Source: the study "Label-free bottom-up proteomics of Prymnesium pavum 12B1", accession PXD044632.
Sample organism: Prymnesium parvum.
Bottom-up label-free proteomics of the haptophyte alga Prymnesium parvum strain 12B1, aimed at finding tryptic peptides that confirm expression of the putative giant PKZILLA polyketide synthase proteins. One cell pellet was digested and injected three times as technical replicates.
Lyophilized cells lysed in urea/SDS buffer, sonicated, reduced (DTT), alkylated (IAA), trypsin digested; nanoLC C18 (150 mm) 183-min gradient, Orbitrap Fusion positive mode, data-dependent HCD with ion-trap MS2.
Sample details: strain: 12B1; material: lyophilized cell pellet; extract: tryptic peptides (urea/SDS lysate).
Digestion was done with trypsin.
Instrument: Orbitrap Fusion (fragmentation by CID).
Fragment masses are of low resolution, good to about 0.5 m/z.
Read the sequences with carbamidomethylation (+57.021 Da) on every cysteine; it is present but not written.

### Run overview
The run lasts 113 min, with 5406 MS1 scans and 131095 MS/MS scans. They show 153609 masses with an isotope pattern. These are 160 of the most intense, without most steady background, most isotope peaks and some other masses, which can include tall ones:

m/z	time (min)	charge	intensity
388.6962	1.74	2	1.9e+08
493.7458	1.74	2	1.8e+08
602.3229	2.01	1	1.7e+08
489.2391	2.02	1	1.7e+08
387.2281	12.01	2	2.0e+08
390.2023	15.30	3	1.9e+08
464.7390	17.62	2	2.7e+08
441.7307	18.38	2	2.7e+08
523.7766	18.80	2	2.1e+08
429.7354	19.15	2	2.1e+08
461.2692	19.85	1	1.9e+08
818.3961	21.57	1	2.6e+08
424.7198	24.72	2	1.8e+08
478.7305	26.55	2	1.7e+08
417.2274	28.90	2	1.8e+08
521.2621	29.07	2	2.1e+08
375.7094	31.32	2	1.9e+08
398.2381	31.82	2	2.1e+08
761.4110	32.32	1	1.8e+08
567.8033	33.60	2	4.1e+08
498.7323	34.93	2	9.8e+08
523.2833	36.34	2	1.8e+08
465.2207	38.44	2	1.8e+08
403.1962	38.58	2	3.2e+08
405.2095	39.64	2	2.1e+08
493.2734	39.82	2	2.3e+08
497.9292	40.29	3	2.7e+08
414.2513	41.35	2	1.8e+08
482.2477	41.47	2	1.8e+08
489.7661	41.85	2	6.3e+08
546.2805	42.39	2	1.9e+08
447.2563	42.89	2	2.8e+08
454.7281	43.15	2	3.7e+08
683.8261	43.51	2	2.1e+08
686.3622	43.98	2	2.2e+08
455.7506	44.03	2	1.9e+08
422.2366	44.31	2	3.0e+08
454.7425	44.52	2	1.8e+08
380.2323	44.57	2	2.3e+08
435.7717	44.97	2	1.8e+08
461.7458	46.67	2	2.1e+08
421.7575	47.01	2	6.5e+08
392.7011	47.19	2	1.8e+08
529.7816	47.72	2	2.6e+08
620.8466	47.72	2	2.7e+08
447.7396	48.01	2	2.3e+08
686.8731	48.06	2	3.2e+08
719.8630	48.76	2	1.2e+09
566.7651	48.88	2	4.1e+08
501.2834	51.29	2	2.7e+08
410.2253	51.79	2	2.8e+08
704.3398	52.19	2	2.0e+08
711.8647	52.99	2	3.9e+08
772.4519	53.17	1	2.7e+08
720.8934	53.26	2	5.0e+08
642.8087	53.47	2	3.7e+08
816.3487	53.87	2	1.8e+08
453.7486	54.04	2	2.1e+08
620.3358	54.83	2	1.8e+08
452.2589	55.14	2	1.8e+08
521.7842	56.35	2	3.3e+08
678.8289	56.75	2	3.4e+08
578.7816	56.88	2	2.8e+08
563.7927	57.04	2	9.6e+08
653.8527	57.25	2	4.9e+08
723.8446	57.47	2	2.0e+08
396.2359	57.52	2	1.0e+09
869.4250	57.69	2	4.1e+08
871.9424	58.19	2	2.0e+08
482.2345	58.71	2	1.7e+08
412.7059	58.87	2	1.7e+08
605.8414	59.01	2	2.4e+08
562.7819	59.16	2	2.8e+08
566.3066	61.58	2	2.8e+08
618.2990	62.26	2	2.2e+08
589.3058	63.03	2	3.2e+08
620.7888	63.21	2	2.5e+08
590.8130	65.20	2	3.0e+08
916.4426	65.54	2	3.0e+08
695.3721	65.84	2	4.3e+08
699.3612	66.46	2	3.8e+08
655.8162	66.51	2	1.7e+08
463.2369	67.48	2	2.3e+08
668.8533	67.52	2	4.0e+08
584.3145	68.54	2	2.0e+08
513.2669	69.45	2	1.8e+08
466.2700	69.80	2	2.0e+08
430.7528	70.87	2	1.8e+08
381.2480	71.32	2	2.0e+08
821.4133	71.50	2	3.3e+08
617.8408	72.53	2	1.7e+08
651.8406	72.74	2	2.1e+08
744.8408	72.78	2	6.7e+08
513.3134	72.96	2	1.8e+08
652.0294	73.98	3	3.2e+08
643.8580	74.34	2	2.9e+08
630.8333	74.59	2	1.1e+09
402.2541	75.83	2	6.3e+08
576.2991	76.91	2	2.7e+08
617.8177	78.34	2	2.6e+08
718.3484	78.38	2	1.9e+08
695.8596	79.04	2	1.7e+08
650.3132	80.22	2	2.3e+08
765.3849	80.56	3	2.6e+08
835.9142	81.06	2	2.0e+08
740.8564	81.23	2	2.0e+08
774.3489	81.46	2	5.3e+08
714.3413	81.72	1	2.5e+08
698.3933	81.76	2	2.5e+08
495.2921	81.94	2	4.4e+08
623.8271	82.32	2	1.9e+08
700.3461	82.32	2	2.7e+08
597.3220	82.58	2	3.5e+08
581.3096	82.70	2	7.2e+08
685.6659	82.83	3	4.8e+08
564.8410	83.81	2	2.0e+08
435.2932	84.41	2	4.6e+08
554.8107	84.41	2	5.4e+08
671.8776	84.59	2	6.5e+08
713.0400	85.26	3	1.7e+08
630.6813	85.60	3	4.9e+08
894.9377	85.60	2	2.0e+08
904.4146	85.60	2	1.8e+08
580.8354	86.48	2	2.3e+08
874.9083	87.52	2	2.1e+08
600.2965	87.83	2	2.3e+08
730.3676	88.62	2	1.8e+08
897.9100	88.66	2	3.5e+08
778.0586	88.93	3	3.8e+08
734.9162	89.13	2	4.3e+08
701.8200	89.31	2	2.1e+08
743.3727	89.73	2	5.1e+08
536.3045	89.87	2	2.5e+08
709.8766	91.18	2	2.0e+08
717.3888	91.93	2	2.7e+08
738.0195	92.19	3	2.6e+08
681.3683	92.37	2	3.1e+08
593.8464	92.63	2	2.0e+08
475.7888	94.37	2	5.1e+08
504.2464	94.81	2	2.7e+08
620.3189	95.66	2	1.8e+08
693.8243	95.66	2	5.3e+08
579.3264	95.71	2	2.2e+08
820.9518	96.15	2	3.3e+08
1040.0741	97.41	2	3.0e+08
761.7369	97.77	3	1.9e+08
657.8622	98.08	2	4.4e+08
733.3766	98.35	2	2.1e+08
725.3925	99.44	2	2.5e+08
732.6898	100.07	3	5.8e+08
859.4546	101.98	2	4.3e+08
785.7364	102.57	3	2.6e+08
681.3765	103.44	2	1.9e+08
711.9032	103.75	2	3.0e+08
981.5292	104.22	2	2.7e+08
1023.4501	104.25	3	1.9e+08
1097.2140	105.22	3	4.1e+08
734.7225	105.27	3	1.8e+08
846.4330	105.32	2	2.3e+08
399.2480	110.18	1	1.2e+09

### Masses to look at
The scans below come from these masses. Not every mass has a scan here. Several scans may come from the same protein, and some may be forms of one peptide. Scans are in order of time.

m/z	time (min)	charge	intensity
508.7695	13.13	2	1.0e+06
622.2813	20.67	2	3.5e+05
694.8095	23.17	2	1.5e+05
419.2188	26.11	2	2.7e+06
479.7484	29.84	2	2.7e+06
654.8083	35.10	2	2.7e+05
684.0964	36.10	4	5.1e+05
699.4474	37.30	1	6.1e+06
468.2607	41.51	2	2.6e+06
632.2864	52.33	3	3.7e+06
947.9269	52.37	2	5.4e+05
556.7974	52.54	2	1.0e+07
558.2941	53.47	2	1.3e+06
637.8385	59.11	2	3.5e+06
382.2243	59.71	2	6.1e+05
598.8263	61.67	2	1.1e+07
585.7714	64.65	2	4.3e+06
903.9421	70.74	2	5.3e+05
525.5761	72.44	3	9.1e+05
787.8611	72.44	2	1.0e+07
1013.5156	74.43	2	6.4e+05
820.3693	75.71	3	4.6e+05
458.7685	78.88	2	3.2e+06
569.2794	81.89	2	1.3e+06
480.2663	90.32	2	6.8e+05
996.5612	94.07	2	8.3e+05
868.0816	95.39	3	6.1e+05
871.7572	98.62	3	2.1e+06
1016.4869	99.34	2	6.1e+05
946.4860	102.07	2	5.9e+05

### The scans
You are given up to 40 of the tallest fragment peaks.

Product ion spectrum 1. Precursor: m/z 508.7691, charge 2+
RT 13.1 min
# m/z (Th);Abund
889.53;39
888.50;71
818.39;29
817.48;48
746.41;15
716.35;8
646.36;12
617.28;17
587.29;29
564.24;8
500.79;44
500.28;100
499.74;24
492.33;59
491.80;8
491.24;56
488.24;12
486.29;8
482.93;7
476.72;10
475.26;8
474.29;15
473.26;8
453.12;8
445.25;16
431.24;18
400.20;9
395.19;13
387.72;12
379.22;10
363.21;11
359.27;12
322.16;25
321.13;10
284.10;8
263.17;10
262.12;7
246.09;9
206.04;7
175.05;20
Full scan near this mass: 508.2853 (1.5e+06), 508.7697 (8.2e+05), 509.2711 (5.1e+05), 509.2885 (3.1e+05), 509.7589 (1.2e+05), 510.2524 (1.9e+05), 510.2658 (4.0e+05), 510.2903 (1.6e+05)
Candidates:
1) KAAEEELAR (99%)
Source protein: Importin N-terminal domain-containing protein (AB1Y20_005401, A0AB34J412)
Annotated peaks: y1 (175.05), y2 (246.09), y3 (359.27), y4 (488.24), y5 (617.28), y6 (746.41), y7 (817.48), y8 (888.50), b4 (400.20), parent-H2O^2 (499.74), y7 iso1 (818.39), y8 iso1 (889.53)

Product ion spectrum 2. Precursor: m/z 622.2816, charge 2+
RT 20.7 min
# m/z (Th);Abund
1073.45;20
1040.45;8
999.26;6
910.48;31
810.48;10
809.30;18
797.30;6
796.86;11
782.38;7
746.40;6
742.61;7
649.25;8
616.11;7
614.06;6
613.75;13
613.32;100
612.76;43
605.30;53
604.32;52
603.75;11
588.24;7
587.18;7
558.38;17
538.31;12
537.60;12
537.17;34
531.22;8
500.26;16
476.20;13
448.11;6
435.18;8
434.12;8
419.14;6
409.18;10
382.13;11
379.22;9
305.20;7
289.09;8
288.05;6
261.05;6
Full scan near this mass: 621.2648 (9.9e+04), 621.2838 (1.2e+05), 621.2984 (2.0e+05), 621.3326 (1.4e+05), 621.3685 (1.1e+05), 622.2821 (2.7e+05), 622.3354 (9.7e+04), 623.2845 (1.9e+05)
Candidates:
1) VAYTCSEQTGK (99%)
Source protein: Calx-beta domain-containing protein (AB1Y20_019136, A0AB34JU55)
Annotated peaks: y3 (305.20), y6 (649.25), y7 (809.30), y8 (910.48), y9 (1073.45), y9^2 (537.17), b4 (435.18), b9 (1040.45), y3-NH3 (288.05), parent-H2O^2 (613.32), y7 iso1 (810.48)

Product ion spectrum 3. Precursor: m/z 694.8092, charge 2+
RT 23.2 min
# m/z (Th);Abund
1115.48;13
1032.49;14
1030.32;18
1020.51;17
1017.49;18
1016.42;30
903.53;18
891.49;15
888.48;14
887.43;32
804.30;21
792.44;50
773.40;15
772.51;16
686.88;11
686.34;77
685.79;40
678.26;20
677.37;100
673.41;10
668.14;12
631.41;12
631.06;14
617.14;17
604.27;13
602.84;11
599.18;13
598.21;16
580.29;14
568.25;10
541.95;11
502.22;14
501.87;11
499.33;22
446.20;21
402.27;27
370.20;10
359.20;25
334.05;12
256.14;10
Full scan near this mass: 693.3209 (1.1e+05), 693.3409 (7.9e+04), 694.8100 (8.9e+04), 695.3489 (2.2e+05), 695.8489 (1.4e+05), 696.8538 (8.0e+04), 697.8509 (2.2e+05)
Candidates:
1) GSEVEDPQTSPDK (99%)
Source protein: Protein kinase domain-containing protein (AB1Y20_017668, A0AB34JP28)
Annotated peaks: y3 (359.20), y4 (446.20), y7 (772.51), y8 (887.43), y9 (1016.42), y10 (1115.48), b5 (502.22), b6 (617.14), b10 (1030.32), b3-H2O (256.14), parent-H2O^2 (685.79), y8 iso1 (888.48), y9 iso1 (1017.49)

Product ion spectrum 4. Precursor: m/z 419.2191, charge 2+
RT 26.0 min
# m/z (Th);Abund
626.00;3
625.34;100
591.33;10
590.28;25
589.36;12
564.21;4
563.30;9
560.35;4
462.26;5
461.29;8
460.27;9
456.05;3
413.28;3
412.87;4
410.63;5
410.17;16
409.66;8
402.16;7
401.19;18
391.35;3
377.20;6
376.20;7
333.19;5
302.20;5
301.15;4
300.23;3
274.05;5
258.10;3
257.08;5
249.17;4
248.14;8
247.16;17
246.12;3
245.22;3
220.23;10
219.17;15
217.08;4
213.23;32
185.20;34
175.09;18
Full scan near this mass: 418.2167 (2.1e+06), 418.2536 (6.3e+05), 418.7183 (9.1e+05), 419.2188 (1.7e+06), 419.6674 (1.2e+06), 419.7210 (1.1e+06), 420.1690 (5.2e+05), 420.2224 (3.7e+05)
Candidates:
1) LVYEGEK (80%)
Source protein: Prolyl endopeptidase (AB1Y20_008671, A0AB34ITX2), if the peptide is right
Annotated peaks: y3 (333.19), y5 (625.34), b2 (213.23), b3 (376.20), a2 (185.20), parent-H2O^2 (410.17)

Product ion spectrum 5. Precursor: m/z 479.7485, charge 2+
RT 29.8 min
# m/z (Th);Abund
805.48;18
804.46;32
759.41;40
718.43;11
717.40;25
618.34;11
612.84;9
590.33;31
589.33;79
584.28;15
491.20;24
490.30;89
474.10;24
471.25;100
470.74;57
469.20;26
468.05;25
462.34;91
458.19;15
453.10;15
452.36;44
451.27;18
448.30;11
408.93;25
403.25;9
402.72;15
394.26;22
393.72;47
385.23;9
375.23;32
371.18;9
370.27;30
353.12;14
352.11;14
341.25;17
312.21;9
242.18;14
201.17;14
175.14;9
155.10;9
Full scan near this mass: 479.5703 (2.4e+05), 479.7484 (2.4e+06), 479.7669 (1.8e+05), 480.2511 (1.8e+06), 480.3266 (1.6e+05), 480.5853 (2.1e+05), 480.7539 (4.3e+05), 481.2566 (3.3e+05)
Candidates:
1) GPSQVDSLR (99%)
Source protein: Protein kinase domain-containing protein (AB1Y20_017668, A0AB34JP28)
Annotated peaks: y1 (175.14), y3 (375.23), y4 (490.30), y5 (589.33), y6 (717.40), y7 (804.46), y7^2 (402.72), b2 (155.10), b3 (242.18), b4 (370.27), b5 (469.20), b6 (584.28), b4-H2O (352.11), b5-H2O or y8^2 (451.27), parent-H2O^2 (470.74), b4 iso1 (371.18), y4 iso1 (491.20), y5 iso1 (590.33), y6 iso1 (718.43), y7 iso1 (805.48)

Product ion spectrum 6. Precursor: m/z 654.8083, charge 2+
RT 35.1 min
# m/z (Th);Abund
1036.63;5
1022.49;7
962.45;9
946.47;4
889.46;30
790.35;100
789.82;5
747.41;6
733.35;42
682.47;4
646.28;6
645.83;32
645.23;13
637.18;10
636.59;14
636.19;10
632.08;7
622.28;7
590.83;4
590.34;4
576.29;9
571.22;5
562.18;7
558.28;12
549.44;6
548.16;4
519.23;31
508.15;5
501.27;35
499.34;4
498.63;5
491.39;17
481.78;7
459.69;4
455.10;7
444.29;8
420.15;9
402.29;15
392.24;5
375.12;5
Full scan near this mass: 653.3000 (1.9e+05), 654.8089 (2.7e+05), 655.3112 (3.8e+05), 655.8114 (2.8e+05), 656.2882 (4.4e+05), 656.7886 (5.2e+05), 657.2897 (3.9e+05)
Candidates:
1) AGGSFVGPSGSTER (99%)
Source protein: MPN domain-containing protein (AB1Y20_021543, A0AB34JKX4)
Annotated peaks: y6 (636.19), y7 (733.35), y8 (790.35), y9 (889.46), y10 (1036.63), y11^2 (562.18), y12^2 (590.83), b5 (420.15), b6 (519.23), b7 (576.29), b5-H2O (402.29), b6-H2O (501.27), b7-H2O (558.28), a5 (392.24), a6 (491.39), parent-H2O^2 (645.83)

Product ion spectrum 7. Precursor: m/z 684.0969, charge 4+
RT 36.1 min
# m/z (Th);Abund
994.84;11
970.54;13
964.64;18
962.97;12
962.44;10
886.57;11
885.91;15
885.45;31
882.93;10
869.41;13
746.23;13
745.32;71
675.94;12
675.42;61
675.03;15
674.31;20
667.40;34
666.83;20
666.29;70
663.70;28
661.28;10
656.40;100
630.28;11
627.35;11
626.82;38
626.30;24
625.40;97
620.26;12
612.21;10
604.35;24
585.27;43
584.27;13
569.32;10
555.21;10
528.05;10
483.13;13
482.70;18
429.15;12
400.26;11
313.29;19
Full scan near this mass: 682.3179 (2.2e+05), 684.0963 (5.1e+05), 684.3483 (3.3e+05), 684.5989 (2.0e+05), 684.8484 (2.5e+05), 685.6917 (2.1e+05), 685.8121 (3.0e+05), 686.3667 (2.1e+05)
Candidates:
1) KGSEVEDPQTSPDKGTLPGNAPQRPK (90%)
Source protein: Protein kinase domain-containing protein (AB1Y20_017668, A0AB34JP28)
Annotated peaks: y3 (400.26), y5 (625.40), y5^2 (313.29), y9 (964.64), y16^3 (555.21), y17^2 (882.93), y25^3 (869.41), b6 (630.28), b9 (970.54), b17^2 (885.45), b19^2 (962.44), b7 or y21^3 (745.32), y5 iso1 (626.30)

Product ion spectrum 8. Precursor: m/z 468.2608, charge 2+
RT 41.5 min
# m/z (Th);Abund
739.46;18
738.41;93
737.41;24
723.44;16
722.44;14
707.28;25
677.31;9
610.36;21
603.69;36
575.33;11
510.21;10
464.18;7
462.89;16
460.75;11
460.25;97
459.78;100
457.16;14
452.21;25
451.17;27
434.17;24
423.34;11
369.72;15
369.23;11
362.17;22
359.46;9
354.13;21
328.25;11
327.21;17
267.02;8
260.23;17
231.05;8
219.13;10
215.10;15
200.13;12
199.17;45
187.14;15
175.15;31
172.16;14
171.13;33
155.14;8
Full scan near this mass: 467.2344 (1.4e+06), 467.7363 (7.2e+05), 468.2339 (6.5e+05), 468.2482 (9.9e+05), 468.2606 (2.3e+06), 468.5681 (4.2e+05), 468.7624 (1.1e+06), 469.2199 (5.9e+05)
Candidates:
1) VVQAYDLK (85%)
Source protein: Protein kinase domain-containing protein (AB1Y20_017668, A0AB34JP28)
Annotated peaks: y2 (260.23), y6 (737.41), y6^2 (369.23), b2 (199.17), b3 (327.21), a2 (171.13)

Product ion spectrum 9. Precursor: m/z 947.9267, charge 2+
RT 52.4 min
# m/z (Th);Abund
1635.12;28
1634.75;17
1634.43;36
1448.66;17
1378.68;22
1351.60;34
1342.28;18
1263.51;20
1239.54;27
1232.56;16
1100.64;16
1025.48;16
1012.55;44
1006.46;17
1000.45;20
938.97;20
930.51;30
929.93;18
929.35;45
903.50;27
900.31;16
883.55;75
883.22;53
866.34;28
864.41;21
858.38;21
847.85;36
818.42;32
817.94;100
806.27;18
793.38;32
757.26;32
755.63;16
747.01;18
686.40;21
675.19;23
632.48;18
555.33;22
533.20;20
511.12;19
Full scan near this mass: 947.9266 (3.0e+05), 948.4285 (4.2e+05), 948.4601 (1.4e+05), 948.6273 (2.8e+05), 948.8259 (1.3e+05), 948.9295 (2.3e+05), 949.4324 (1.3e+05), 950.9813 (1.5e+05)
Candidates:
1) SLYYENIEGGHGGAADNK (90%)
Source protein: Prolyl endopeptidase (AB1Y20_008671, A0AB34ITX2)
Annotated peaks: y13 (1239.54), y16^2 (847.85), b11 (1263.51), b14 (1448.66), b16 (1634.75), b16^2 (817.94), y14-NH3 (1351.60), y7 or b11^2 (632.48), b7-NH3 or y10-NH3 (866.34), y10 or b7 (883.22), y11 or b8 (1012.55), parent-H2O^2 (938.97)

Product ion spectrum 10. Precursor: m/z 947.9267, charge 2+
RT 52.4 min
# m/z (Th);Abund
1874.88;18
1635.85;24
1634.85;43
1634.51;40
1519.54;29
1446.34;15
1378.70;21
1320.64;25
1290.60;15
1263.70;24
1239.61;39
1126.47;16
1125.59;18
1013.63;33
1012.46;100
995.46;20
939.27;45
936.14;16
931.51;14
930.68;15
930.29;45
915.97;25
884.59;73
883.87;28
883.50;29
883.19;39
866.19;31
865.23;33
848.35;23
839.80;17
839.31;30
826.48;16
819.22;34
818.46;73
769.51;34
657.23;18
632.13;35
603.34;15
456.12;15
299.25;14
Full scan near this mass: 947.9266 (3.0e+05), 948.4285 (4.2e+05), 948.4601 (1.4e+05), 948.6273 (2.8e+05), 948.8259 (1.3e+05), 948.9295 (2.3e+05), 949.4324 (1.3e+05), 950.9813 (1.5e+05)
The same precursor as scan 9 and at about the same time. The peaks in common include scan 9's b11, b16 and y13.
Candidates:
1) SLYYENIEGGHGGAADNK (99%)
Source protein: Prolyl endopeptidase (AB1Y20_008671, A0AB34ITX2)
Annotated peaks: y7 (632.13), y8 (769.51), y9 (826.48), y12 (1125.59), y13 (1239.61), y16^2 (848.35), b11 (1263.70), b12 (1320.64), b15 (1519.54), b16 (1634.85), y10 or b7 (883.19), b8-NH3 or y11-NH3 (995.46), y11 or b8 (1012.46), parent-H2O^2 (939.27), b16 iso1 (1635.85)

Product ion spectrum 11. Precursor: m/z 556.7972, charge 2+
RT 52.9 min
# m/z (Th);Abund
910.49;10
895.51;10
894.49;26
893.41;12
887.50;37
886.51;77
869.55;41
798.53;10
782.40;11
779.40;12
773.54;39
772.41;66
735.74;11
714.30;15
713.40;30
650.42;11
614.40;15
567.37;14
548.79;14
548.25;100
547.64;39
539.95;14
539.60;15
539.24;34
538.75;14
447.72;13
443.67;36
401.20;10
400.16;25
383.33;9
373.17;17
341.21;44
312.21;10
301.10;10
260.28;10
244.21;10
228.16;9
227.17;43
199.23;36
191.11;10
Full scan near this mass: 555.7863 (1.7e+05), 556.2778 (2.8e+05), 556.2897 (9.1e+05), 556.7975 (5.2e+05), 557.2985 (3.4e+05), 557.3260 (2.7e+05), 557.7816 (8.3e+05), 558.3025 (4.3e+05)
Candidates:
1) DQGVVQLPEK (99%)
Source protein: Leucine-rich repeat-containing protein 57 (AB1Y20_006077, A0AB34J1L5)
Annotated peaks: y3 (373.17), y5 (614.40), y6 (713.40), y8 (869.55), b2 (244.21), b3 (301.10), b4 (400.16), parent-H2O^2 (548.25), y6 iso1 (714.30)

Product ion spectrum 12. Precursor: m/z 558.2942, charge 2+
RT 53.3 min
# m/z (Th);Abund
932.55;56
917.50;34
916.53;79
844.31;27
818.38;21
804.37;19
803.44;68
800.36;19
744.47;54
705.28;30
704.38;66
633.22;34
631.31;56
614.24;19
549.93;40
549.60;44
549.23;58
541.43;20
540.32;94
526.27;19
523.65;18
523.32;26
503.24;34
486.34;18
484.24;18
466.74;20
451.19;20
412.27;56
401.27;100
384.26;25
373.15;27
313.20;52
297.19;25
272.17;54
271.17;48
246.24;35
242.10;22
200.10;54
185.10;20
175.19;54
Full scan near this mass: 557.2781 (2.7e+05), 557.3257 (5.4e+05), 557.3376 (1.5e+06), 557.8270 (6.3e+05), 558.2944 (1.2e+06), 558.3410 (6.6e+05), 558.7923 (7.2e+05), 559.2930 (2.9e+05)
Candidates:
1) AQLVAETMPR (99%)
Source protein: Uncharacterized protein (AB1Y20_018145, A0AB34JQZ8)
Annotated peaks: y1 (175.19), y2 (272.17), y5 (633.22), y6 (704.38), y7 (803.44), y8 (916.53), b2 (200.10), b3 (313.20), b4 (412.27), b8 (844.31), y4-H2O (486.34), a4 (384.26), parent-H2O^2 (549.23), y6 iso1 (705.28), y7 iso1 (804.37), y8 iso1 (917.50)

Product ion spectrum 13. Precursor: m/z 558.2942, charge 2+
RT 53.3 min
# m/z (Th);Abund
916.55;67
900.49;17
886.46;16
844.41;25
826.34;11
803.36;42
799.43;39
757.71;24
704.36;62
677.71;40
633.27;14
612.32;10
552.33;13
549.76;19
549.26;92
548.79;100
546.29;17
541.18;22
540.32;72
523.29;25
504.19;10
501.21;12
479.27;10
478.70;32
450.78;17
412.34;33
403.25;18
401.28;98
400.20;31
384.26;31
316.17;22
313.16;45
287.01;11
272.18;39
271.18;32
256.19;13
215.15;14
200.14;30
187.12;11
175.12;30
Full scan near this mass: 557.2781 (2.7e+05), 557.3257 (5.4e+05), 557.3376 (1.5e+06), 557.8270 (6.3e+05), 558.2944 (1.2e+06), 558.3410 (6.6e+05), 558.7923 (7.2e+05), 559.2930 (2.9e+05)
The same precursor as scan 12 and at about the same time. Shared peaks include scan 12's b4, b8, y1, y2, y5, y6, y7 and y8.
Candidates:
1) AQLVAETMPR (99%)
Source protein: Uncharacterized protein (AB1Y20_018145, A0AB34JQZ8)
Annotated peaks: y1 (175.12), y2 (272.18), y3 (403.25), y4 (504.19), y5 (633.27), y6 (704.36), y7 (803.36), y8 (916.55), b2 (200.14), b3 (313.16), b4 (412.34), b6 (612.32), b8 (844.41), b8-H2O (826.34), a4 (384.26), parent-H2O^2 (549.26)

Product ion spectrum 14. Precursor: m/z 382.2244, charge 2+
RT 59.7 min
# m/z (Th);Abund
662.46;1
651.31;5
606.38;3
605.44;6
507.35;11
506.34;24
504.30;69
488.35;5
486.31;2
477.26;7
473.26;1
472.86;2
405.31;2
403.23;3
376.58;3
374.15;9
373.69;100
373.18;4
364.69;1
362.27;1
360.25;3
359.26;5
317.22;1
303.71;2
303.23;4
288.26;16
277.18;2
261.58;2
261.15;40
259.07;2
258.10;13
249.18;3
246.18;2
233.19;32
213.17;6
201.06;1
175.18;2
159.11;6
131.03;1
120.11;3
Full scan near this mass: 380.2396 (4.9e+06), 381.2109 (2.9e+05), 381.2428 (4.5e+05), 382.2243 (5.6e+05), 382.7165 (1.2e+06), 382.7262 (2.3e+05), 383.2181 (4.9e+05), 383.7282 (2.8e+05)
Candidates:
1) TGVFALR (99%)
Source protein: Leucine-rich repeat-containing protein 57 (AB1Y20_006077, A0AB34J1L5)
Annotated peaks: y1 (175.18), y2 (288.26), y3 (359.26), y4 (506.34), y5 (605.44), y5^2 (303.23), b2 (159.11), b3 (258.10), y4-H2O (488.35), parent-NH3^2 (374.15), Imm-F (120.11)

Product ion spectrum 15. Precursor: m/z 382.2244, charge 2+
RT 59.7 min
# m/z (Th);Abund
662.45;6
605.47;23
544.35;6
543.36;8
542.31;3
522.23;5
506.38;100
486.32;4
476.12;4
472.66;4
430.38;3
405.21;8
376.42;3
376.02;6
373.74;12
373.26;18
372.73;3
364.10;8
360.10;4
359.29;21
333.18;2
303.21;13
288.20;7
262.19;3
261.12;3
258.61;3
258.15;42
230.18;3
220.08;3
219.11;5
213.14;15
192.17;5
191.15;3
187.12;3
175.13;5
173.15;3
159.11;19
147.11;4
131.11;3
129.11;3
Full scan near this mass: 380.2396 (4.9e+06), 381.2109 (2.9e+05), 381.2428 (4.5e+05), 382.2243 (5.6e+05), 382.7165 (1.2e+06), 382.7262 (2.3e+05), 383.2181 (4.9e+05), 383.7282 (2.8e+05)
The same precursor as scan 14 and at about the same time. Recurring here: that scan's b2, b3, y1, y2, y3, y4, y5 and y5^2.
Candidates:
1) TGVFALR (99%)
Source protein: Leucine-rich repeat-containing protein 57 (AB1Y20_006077, A0AB34J1L5)
Annotated peaks: y1 (175.13), y2 (288.20), y3 (359.29), y4 (506.38), y5 (605.47), y5^2 (303.21), y6 (662.45), b2 (159.11), b3 (258.15), b4 (405.21), a2 (131.11), a3 (230.18), parent-H2O^2 (373.26), y3 iso1 (360.10)

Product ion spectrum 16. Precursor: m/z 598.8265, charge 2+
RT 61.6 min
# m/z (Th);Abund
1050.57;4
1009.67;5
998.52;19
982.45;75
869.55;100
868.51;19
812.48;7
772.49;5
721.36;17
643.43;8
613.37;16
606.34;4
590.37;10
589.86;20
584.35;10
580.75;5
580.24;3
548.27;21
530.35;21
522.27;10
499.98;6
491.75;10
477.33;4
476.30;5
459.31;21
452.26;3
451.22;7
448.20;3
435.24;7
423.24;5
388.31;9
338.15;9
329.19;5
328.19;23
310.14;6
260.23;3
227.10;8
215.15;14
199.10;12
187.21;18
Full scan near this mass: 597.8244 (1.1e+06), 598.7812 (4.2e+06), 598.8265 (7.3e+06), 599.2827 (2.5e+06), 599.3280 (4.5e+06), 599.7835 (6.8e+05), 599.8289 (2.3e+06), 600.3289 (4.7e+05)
Candidates:
1) TPEPELAAQLK (99%)
Source protein: PABS domain-containing protein (AB1Y20_012565, A0AB34IJR8)
Annotated peaks: y2 (260.23), y3 (388.31), y4 (459.31), y5 (530.35), y6 (643.43), y7 (772.49), y8 (869.55), y8^2 (435.24), y9 (998.52), y9^2 (499.98), y10^2 (548.27), b2 (199.10), b3 (328.19), b10 (1050.57), b3-H2O (310.14), parent-H2O^2 (589.86)

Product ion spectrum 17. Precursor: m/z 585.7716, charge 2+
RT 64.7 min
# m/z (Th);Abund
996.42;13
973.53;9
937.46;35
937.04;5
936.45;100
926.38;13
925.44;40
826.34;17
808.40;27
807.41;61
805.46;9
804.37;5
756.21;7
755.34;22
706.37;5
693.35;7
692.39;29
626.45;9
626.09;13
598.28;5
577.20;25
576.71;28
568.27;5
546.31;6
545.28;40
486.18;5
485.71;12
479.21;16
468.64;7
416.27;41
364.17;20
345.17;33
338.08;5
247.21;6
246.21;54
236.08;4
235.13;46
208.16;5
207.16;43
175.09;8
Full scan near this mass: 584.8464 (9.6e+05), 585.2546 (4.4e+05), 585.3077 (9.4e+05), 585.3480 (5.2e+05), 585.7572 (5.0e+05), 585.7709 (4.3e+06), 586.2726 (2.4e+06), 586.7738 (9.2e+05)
Candidates:
1) AYEDFEAVAR (99%)
Source protein: Prolyl endopeptidase (AB1Y20_008671, A0AB34ITX2)
Annotated peaks: y1 (175.09), y2 (246.21), y3 (345.17), y4 (416.27), y5 (545.28), y6 (692.39), y7 (807.41), y8 (936.45), y8^2 (468.64), b2 (235.13), b3 (364.17), b4 (479.21), b5 (626.45), b6 (755.34), b7 (826.34), b8 (925.44), b9 (996.42), a2 (207.16), a5 (598.28), parent-H2O^2 (576.71), y5 iso1 (546.31), y6 iso1 (693.35), b6 iso1 (756.21), y7 iso1 (808.40), b8 iso1 (926.38)

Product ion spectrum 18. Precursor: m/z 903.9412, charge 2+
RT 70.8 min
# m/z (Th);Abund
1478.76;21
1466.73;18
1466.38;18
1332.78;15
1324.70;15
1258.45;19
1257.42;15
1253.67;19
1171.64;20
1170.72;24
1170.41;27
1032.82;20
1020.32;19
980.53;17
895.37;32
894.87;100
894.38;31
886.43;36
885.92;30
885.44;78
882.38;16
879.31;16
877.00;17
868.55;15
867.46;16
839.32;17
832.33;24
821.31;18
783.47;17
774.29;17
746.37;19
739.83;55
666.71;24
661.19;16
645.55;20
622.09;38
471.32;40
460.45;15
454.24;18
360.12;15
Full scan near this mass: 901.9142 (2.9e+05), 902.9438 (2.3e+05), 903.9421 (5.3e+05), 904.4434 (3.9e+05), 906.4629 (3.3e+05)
Candidates:
1) LGASPGADGSAYVELGNTK (75%)
Source protein: Uncharacterized protein (AB1Y20_021302, A0AB34JJ79), if the peptide is right
Annotated peaks: y6 (661.19), y12 (1253.67), y13 (1324.70), y15 (1478.76), y15^2 (739.83), y16^2 (783.47), parent-H2O^2 (894.87)

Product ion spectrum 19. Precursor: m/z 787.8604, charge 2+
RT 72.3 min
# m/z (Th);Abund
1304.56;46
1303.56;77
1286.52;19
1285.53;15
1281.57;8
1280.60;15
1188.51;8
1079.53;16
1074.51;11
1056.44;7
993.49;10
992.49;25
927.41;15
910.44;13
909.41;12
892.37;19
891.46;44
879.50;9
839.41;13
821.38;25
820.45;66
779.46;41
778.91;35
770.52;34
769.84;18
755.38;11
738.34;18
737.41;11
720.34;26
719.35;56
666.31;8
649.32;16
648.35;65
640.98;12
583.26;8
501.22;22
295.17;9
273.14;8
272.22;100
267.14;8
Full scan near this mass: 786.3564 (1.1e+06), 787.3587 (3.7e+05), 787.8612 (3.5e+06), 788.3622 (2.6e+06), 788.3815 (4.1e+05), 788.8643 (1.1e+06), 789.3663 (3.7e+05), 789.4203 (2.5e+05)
Candidates:
1) FFSNSTATAFNDPR (99%)
Source protein: PABS domain-containing protein (AB1Y20_012565, A0AB34IJR8)
Annotated peaks: y2 (272.22), y4 (501.22), y5 (648.35), y6 (719.35), y7 (820.45), y8 (891.46), y9 (992.49), y10 (1079.53), y12 (1280.60), y12^2 (640.98), b2 (295.17), b5 (583.26), b7 (755.38), b9 (927.41), b10 (1074.51), b11 (1188.51), b12 (1303.56), b6-H2O (666.31), b7-H2O (737.41), b7-NH3 (738.34), b8-NH3 (839.41), b9-H2O (909.41), b9-NH3 (910.44), b10-H2O (1056.44), b12-H2O (1285.53), b12-NH3 (1286.52), a2 (267.14), parent-H2O^2 (778.91), y5 iso1 (649.32), y6 iso1 (720.34), y7 iso1 (821.38), y8 iso1 (892.37), y9 iso1 (993.49), y12 iso1 (1281.57), b12 iso1 (1304.56)

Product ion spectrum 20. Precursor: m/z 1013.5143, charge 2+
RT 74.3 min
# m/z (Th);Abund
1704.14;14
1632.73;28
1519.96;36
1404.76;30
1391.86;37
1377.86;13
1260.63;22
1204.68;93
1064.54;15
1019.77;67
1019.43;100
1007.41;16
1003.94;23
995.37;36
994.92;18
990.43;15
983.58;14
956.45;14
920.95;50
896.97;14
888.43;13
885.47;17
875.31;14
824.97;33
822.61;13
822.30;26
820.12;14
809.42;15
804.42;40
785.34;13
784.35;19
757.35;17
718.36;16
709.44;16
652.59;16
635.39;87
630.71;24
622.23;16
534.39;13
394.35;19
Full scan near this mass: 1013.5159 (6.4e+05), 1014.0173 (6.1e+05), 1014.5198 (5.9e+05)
Candidates:
1) NAHAIDSLGQPSSLPVYTR (99%)
Source protein: Prolyl endopeptidase (AB1Y20_008671, A0AB34ITX2)
Annotated peaks: y5 (635.39), y9 (1019.43), y11 (1204.68), y13 (1404.76), y14 (1519.96), y15 (1632.73), y16 (1704.14), y17^2 (920.95), y18^2 (956.45), b4 (394.35), b6 (622.23), b7 (709.44), b8 (822.30), b10 (1007.41), b14 (1391.86), b8-H2O (804.42), b10-NH3 (990.43), b13-H2O (1260.63)

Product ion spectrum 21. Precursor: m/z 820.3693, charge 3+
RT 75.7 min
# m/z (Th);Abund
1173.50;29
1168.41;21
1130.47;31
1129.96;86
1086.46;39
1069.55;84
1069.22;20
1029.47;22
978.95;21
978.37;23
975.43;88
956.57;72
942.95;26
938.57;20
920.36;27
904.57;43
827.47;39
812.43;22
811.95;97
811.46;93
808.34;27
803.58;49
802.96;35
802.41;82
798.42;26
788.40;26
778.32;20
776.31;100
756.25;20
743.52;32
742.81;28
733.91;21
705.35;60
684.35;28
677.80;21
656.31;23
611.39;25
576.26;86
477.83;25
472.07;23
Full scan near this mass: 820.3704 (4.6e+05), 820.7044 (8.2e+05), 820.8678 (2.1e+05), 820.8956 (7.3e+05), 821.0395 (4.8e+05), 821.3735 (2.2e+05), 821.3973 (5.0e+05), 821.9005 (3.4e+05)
Candidates:
1) LSSSEAFDHPWVQAQAEGDQEK (99%)
Source protein: Protein kinase domain-containing protein (AB1Y20_017668, A0AB34JP28)
Annotated peaks: y5 (576.26), y6 (705.35), y7 (776.31), y8 (904.57), y9 (975.43), y13^2 (743.52), y14^2 (811.95), y17^2 (978.37), y19^2 (1086.46), y20^2 (1129.96), y21^2 (1173.50), b13^2 (742.81), b14^2 (778.32), b13-H2O^2 (733.91)

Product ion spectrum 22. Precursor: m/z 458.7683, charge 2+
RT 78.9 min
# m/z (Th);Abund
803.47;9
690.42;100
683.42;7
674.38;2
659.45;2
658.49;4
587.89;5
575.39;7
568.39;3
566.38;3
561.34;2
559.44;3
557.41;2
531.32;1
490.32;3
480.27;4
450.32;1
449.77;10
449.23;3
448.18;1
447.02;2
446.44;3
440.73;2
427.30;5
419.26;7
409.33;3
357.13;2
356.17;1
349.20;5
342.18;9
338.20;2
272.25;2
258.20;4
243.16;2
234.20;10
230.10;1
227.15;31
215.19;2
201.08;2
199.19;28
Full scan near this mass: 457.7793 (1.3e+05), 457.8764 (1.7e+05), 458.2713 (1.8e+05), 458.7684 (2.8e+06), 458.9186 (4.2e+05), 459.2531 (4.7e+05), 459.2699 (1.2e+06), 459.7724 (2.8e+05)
Candidates:
1) ILDILDSK (98%)
Source protein: Prolyl endopeptidase (AB1Y20_008671, A0AB34ITX2)
Annotated peaks: y2 (234.20), y3 (349.20), y5 (575.39), y6 (690.42), y7 (803.47), b2 (227.15), b3 (342.18), b5 (568.39), b6 (683.42), a2 (199.19), a4 (427.30), parent-H2O^2 (449.77)

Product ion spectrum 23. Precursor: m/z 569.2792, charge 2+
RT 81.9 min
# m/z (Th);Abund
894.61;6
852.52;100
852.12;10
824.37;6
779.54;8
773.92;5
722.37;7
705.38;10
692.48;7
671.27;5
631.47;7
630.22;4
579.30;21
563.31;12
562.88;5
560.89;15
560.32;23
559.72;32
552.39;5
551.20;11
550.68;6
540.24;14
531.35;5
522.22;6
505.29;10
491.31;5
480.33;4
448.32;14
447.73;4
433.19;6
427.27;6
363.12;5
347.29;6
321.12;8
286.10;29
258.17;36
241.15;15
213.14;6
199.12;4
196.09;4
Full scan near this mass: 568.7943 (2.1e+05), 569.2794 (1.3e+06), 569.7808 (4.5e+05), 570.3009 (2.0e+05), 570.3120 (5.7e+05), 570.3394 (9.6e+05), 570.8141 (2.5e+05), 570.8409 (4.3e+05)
Candidates:
1) WVFDVQTDK (99%)
Source protein: HORMA domain-containing protein (AB1Y20_004611, A0AB34IX71)
Annotated peaks: y3 (363.12), y4 (491.31), y6 (705.38), y7 (852.52), b2 (286.10), b3 (433.19), a2 (258.17), parent-H2O^2 (560.32)

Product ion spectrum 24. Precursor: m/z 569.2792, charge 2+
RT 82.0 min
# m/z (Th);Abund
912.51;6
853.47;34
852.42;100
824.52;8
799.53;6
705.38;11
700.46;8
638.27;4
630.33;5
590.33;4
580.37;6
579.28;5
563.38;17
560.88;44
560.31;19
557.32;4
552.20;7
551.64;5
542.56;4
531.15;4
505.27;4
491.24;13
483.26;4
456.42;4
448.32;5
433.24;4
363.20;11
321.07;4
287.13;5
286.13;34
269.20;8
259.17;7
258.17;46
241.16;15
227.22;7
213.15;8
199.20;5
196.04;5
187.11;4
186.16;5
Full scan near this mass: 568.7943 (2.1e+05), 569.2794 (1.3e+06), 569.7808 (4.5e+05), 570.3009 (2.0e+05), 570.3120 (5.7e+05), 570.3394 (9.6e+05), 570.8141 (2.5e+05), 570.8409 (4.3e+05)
The same precursor as scan 23 and at about the same time. Shared peaks include scan 23's b2, b3, y3, y4, y6 and y7.
Candidates:
1) WVFDVQTDK (99%)
Source protein: HORMA domain-containing protein (AB1Y20_004611, A0AB34IX71)
Annotated peaks: y3 (363.20), y4 (491.24), y5 (590.33), y6 (705.38), y7 (852.42), b2 (286.13), b3 (433.24), b5-NH3 (630.33), a2 (258.17), parent-H2O^2 (560.31), y7 iso1 (853.47)

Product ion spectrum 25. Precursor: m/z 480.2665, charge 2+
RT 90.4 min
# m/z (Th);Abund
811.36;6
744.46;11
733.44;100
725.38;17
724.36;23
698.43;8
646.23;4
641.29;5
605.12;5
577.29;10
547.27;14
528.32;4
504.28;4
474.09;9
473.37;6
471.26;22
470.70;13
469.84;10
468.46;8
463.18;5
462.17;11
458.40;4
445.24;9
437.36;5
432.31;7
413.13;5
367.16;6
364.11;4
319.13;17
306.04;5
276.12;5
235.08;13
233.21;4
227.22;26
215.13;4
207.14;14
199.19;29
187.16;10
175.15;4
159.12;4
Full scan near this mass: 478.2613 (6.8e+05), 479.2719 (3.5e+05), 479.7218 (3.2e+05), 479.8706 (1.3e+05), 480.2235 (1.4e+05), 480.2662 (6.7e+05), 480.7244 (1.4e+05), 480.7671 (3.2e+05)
Candidates:
1) LLWDLGSR (99%)
Source protein: Glycosyltransferase 2-like domain-containing protein (AB1Y20_009485, A0AB34K570)
Annotated peaks: y1 (175.15), y3 (319.13), y4 (432.31), y5 (547.27), y6 (733.44), y6^2 (367.16), b2 (227.22), b4 (528.32), b5 (641.29), b6 (698.43), a2 (199.19), parent-H2O^2 (471.26), Imm-W (159.12)

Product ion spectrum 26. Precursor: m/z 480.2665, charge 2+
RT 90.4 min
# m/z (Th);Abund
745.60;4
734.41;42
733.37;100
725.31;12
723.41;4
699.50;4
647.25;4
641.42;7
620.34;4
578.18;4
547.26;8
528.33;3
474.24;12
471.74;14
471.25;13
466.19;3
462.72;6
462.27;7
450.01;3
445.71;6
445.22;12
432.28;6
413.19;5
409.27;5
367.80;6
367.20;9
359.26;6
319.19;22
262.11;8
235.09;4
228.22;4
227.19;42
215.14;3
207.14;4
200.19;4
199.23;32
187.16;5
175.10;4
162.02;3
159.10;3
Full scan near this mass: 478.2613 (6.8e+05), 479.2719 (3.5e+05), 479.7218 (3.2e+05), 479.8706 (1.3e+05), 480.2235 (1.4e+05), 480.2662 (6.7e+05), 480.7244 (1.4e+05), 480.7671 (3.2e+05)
The same precursor as scan 25 and at about the same time. Shared peaks include scan 25's b4, b5, y1, y3, y4, y5, y6 and y6^2.
Candidates:
1) LLWDLGSR (99%)
Source protein: Glycosyltransferase 2-like domain-containing protein (AB1Y20_009485, A0AB34K570)
Annotated peaks: y1 (175.10), y2 (262.11), y3 (319.19), y4 (432.28), y5 (547.26), y6 (733.37), y6^2 (367.20), b2 (227.19), b3 (413.19), b4 (528.33), b5 (641.42), a2 (199.23), parent-H2O^2 (471.25), Imm-W (159.10), y6 iso1 (734.41)

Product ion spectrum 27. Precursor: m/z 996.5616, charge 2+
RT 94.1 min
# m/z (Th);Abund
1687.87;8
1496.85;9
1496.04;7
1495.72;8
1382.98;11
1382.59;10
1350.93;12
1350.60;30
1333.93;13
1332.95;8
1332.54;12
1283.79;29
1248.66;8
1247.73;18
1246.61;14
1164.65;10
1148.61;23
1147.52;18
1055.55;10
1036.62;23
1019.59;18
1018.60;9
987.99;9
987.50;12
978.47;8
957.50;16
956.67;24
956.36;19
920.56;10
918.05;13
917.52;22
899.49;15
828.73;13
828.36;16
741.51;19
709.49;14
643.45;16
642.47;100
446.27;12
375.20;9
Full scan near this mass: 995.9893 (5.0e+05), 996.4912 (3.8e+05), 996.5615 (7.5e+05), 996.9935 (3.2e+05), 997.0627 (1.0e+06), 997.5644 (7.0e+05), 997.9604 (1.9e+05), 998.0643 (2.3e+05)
Candidates:
1) GTPQIIVNNVGASVPVASLR (99%)
Source protein: Uncharacterized protein (AB1Y20_018145, A0AB34JQZ8)
Annotated peaks: y3 (375.20), y4 (446.27), y6 (642.47), y7 (741.51), y8 (828.36), y9 (899.49), y10 (956.67), y11 (1055.55), y13 (1283.79), y14 (1382.98), y15 (1495.72), y18^2 (917.52), b7 (709.49), b10 (1036.62), b12 (1164.65), b14 (1350.60), b9-NH3 (920.56), b10-H2O (1018.60), b10-NH3 (1019.59), b12-NH3 (1147.52), b18-NH3 (1687.87), parent-H2O^2 (987.50), y6 iso1 (643.45), y10 iso1 (957.50)

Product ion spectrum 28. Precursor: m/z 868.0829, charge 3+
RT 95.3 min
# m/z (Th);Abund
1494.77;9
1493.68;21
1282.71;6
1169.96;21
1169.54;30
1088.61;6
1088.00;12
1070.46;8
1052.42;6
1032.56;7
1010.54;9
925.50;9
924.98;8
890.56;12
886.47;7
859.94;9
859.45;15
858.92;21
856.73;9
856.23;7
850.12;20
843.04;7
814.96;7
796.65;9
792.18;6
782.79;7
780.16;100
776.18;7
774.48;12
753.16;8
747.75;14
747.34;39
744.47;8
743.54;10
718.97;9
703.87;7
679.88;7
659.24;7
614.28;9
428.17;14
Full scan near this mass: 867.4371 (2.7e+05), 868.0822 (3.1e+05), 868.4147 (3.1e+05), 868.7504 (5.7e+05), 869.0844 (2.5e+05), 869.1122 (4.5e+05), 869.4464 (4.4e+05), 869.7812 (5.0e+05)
Candidates:
1) TYPQGFHPPDEVTNEFESVPLAK (90%)
Source protein: MPN domain-containing protein (AB1Y20_021543, A0AB34JKX4)
Annotated peaks: y4 (428.17), y6 (614.28), y7 (743.54), y8 (890.56), y16^2 (886.47), y20^3 (747.75), y21^2 (1169.54), y21^3 (780.16), b14^2 (792.18), b15^2 (856.73), b19^2 (1088.00)

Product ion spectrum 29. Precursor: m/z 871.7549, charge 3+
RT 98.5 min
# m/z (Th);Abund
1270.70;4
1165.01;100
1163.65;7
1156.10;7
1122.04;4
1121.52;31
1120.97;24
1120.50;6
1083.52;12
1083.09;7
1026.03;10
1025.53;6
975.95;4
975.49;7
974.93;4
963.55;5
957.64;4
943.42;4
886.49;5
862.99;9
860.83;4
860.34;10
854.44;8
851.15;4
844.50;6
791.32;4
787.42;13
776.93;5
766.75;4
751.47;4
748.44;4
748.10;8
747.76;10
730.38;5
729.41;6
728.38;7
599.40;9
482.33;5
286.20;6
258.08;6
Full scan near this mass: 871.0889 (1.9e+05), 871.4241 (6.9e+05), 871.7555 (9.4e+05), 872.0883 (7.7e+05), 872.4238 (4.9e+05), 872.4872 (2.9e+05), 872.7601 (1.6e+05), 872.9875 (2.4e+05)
Candidates:
1) WVYDTDDDNELQRPDVGIPLPR (90%)
Source protein: Glycosyltransferase 2-like domain-containing protein (AB1Y20_009485, A0AB34K570)
Annotated peaks: y4 (482.33), y7 (751.47), y9 (963.55), y15^2 (860.34), y17^2 (974.93), y18^2 (1025.53), y19^2 (1083.52), y20^2 (1165.01), y20^3 (776.93), b2 (286.20), b12^2 (747.76), y15-H2O^2 (851.15), a2 (258.08)

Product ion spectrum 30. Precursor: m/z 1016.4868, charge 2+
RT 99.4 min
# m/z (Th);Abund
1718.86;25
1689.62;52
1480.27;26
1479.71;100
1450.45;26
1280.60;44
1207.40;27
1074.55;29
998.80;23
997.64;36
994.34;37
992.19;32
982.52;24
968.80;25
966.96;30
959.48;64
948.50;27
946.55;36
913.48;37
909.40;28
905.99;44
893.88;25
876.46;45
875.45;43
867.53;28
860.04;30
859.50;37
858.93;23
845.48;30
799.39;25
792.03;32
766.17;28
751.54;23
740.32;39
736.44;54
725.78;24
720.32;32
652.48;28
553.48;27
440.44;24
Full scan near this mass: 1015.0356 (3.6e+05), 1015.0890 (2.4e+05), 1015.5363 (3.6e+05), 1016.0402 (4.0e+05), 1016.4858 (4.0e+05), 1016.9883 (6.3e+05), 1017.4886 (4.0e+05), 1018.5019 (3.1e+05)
Candidates:
1) LTQPLPFEFPAAGGSNDDR (90%)
Source protein: Glycosyltransferase 2-like domain-containing protein (AB1Y20_009485, A0AB34K570)
Annotated peaks: y7 (720.32), y10 (959.48), y14 (1479.71), y14^2 (740.32), y16 (1689.62), b4 (440.44), b5 (553.48), y16^2 or y9-NH3 (845.48), b8-NH3 or y17^2 (909.40)

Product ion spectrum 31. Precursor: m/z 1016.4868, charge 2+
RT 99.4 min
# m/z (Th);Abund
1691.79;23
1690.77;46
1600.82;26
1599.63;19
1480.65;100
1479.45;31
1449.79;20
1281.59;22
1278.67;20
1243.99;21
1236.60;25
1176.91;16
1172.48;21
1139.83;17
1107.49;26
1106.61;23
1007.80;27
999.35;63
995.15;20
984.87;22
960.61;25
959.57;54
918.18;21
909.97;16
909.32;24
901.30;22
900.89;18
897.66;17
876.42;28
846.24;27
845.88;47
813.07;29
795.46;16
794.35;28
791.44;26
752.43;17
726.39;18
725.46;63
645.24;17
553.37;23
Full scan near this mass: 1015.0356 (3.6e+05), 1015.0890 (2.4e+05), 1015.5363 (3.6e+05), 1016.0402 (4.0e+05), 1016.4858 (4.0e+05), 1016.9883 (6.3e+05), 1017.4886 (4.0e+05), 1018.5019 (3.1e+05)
The same precursor as scan 30 and at about the same time. Recurring here: scan 30's b5, y10 and y14.
Candidates:
1) LTQPLPFEFPAAGGSNDDR (90%)
Source protein: Glycosyltransferase 2-like domain-containing protein (AB1Y20_009485, A0AB34K570)
Annotated peaks: y8 (791.44), y10 (959.57), y11 (1106.61), y14 (1479.45), y16^2 (845.88), b5 (553.37), parent-H2O^2 (1007.80), y10 iso1 (960.61)

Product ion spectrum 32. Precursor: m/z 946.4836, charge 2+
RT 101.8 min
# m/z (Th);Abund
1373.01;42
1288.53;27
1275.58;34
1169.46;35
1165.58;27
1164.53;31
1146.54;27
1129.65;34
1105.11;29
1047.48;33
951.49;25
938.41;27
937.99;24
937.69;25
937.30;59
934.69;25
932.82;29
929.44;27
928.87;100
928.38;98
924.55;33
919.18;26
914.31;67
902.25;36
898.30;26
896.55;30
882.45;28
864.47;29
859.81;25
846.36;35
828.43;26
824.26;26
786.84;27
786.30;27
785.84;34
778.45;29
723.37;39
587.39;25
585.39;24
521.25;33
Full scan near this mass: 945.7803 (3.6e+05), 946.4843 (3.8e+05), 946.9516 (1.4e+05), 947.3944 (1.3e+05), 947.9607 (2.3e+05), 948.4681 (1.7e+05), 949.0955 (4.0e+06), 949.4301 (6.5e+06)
Candidates:
1) LAVQGGSN[Deamidated]GGLLTGNMFVR (55%)
2) LAVQ[Deamidated]GGSNGGLLTGNMFVR (5%)
Too few site-determining ions to place the modification firmly.
Source protein: Prolyl endopeptidase (AB1Y20_008671, A0AB34ITX2), if the peptide is right
Annotated peaks (best match): y6 (723.37), y7 (824.26), y11 (1164.53), b13 (1169.46), y11-H2O (1146.54), a7 (585.39), parent-H2O^2 (937.69), y11 iso1 (1165.58)

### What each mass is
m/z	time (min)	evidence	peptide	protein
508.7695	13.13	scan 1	KAAEEELAR	Importin N-terminal domain-containing protein (A0AB34J412)
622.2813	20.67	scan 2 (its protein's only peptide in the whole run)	VAYTCSEQTGK	Calx-beta domain-containing protein (A0AB34JU55) (rests on one peptide)
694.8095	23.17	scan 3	GSEVEDPQTSPDK	Protein kinase domain-containing protein (A0AB34JP28)
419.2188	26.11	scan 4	LVYEGEK (uncertain)	Prolyl endopeptidase (A0AB34ITX2), if the peptide is right
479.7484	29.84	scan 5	GPSQVDSLR	Protein kinase domain-containing protein (A0AB34JP28)
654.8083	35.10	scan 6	AGGSFVGPSGSTER	MPN domain-containing protein (A0AB34JKX4)
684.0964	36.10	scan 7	KGSEVEDPQTSPDKGTLPGNAPQRPK	Protein kinase domain-containing protein (A0AB34JP28)
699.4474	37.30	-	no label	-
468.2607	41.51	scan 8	VVQAYDLK	Protein kinase domain-containing protein (A0AB34JP28)
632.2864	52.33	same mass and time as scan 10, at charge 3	SLYYENIEGGHGGAADNK	Prolyl endopeptidase (A0AB34ITX2)
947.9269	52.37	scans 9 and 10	SLYYENIEGGHGGAADNK	Prolyl endopeptidase (A0AB34ITX2)
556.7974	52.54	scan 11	DQGVVQLPEK	Leucine-rich repeat-containing protein 57 (A0AB34J1L5)
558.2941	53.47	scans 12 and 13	AQLVAETMPR	Uncharacterized protein (A0AB34JQZ8)
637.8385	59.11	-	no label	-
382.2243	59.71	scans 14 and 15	TGVFALR	Leucine-rich repeat-containing protein 57 (A0AB34J1L5)
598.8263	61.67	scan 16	TPEPELAAQLK	PABS domain-containing protein (A0AB34IJR8)
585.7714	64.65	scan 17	AYEDFEAVAR	Prolyl endopeptidase (A0AB34ITX2)
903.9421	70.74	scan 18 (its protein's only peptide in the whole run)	LGASPGADGSAYVELGNTK (uncertain)	Uncharacterized protein (A0AB34JJ79), if the peptide is right (rests on one peptide)
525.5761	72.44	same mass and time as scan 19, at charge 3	FFSNSTATAFNDPR	PABS domain-containing protein (A0AB34IJR8)
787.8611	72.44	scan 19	FFSNSTATAFNDPR	PABS domain-containing protein (A0AB34IJR8)
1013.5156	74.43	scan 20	NAHAIDSLGQPSSLPVYTR	Prolyl endopeptidase (A0AB34ITX2)
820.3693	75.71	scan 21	LSSSEAFDHPWVQAQAEGDQEK	Protein kinase domain-containing protein (A0AB34JP28)
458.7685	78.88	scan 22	ILDILDSK	Prolyl endopeptidase (A0AB34ITX2)
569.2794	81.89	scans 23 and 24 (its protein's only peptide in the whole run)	WVFDVQTDK	HORMA domain-containing protein (A0AB34IX71) (rests on one peptide)
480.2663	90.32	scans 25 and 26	LLWDLGSR	Glycosyltransferase 2-like domain-containing protein (A0AB34K570)
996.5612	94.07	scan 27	GTPQIIVNNVGASVPVASLR	Uncharacterized protein (A0AB34JQZ8)
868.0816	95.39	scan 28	TYPQGFHPPDEVTNEFESVPLAK	MPN domain-containing protein (A0AB34JKX4)
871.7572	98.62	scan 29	WVYDTDDDNELQRPDVGIPLPR	Glycosyltransferase 2-like domain-containing protein (A0AB34K570)
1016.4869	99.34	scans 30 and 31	LTQPLPFEFPAAGGSNDDR	Glycosyltransferase 2-like domain-containing protein (A0AB34K570)
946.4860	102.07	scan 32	LAVQGGSN[Deamidated]GGLLTGNMFVR (uncertain)	Prolyl endopeptidase (A0AB34ITX2), if the peptide is right

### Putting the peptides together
- Scans 3, 5, 7, 8 and 21: 5 peptides of Protein kinase domain-containing protein (AB1Y20_017668, A0AB34JP28). These scans cover residues 230-237, 516-537, 575-583 and 640-665 of its 668 residues.
- Scans 6 and 28: 2 peptides of MPN domain-containing protein (AB1Y20_021543, A0AB34JKX4). These scans cover residues 194-216 and 292-305 of its 358 residues.
- Scans 9, 10, 17, 20 and 22: 4 peptides of Prolyl endopeptidase (AB1Y20_008671, A0AB34ITX2). These scans cover residues 68-94, 558-567 and 689-706 of its 776 residues. Scans 4 and 32 may belong here too.
- Scans 11, 14 and 15: 2 peptides of Leucine-rich repeat-containing protein 57 (AB1Y20_006077, A0AB34J1L5). These scans cover residues 17-33 of its 252 residues.
- Scans 12, 13 and 27: 2 peptides of Uncharacterized protein (AB1Y20_018145, A0AB34JQZ8). These scans cover residues 66-75 and 134-153 of its 225 residues.
- Scans 16 and 19: 2 peptides of PABS domain-containing protein (AB1Y20_012565, A0AB34IJR8). These scans cover residues 122-135 and 252-262 of its 328 residues.
- Scans 25, 26, 29, 30 and 31: 3 peptides of Glycosyltransferase 2-like domain-containing protein (AB1Y20_009485, A0AB34K570). These scans cover residues 193-214, 290-308 and 384-391 of its 488 residues.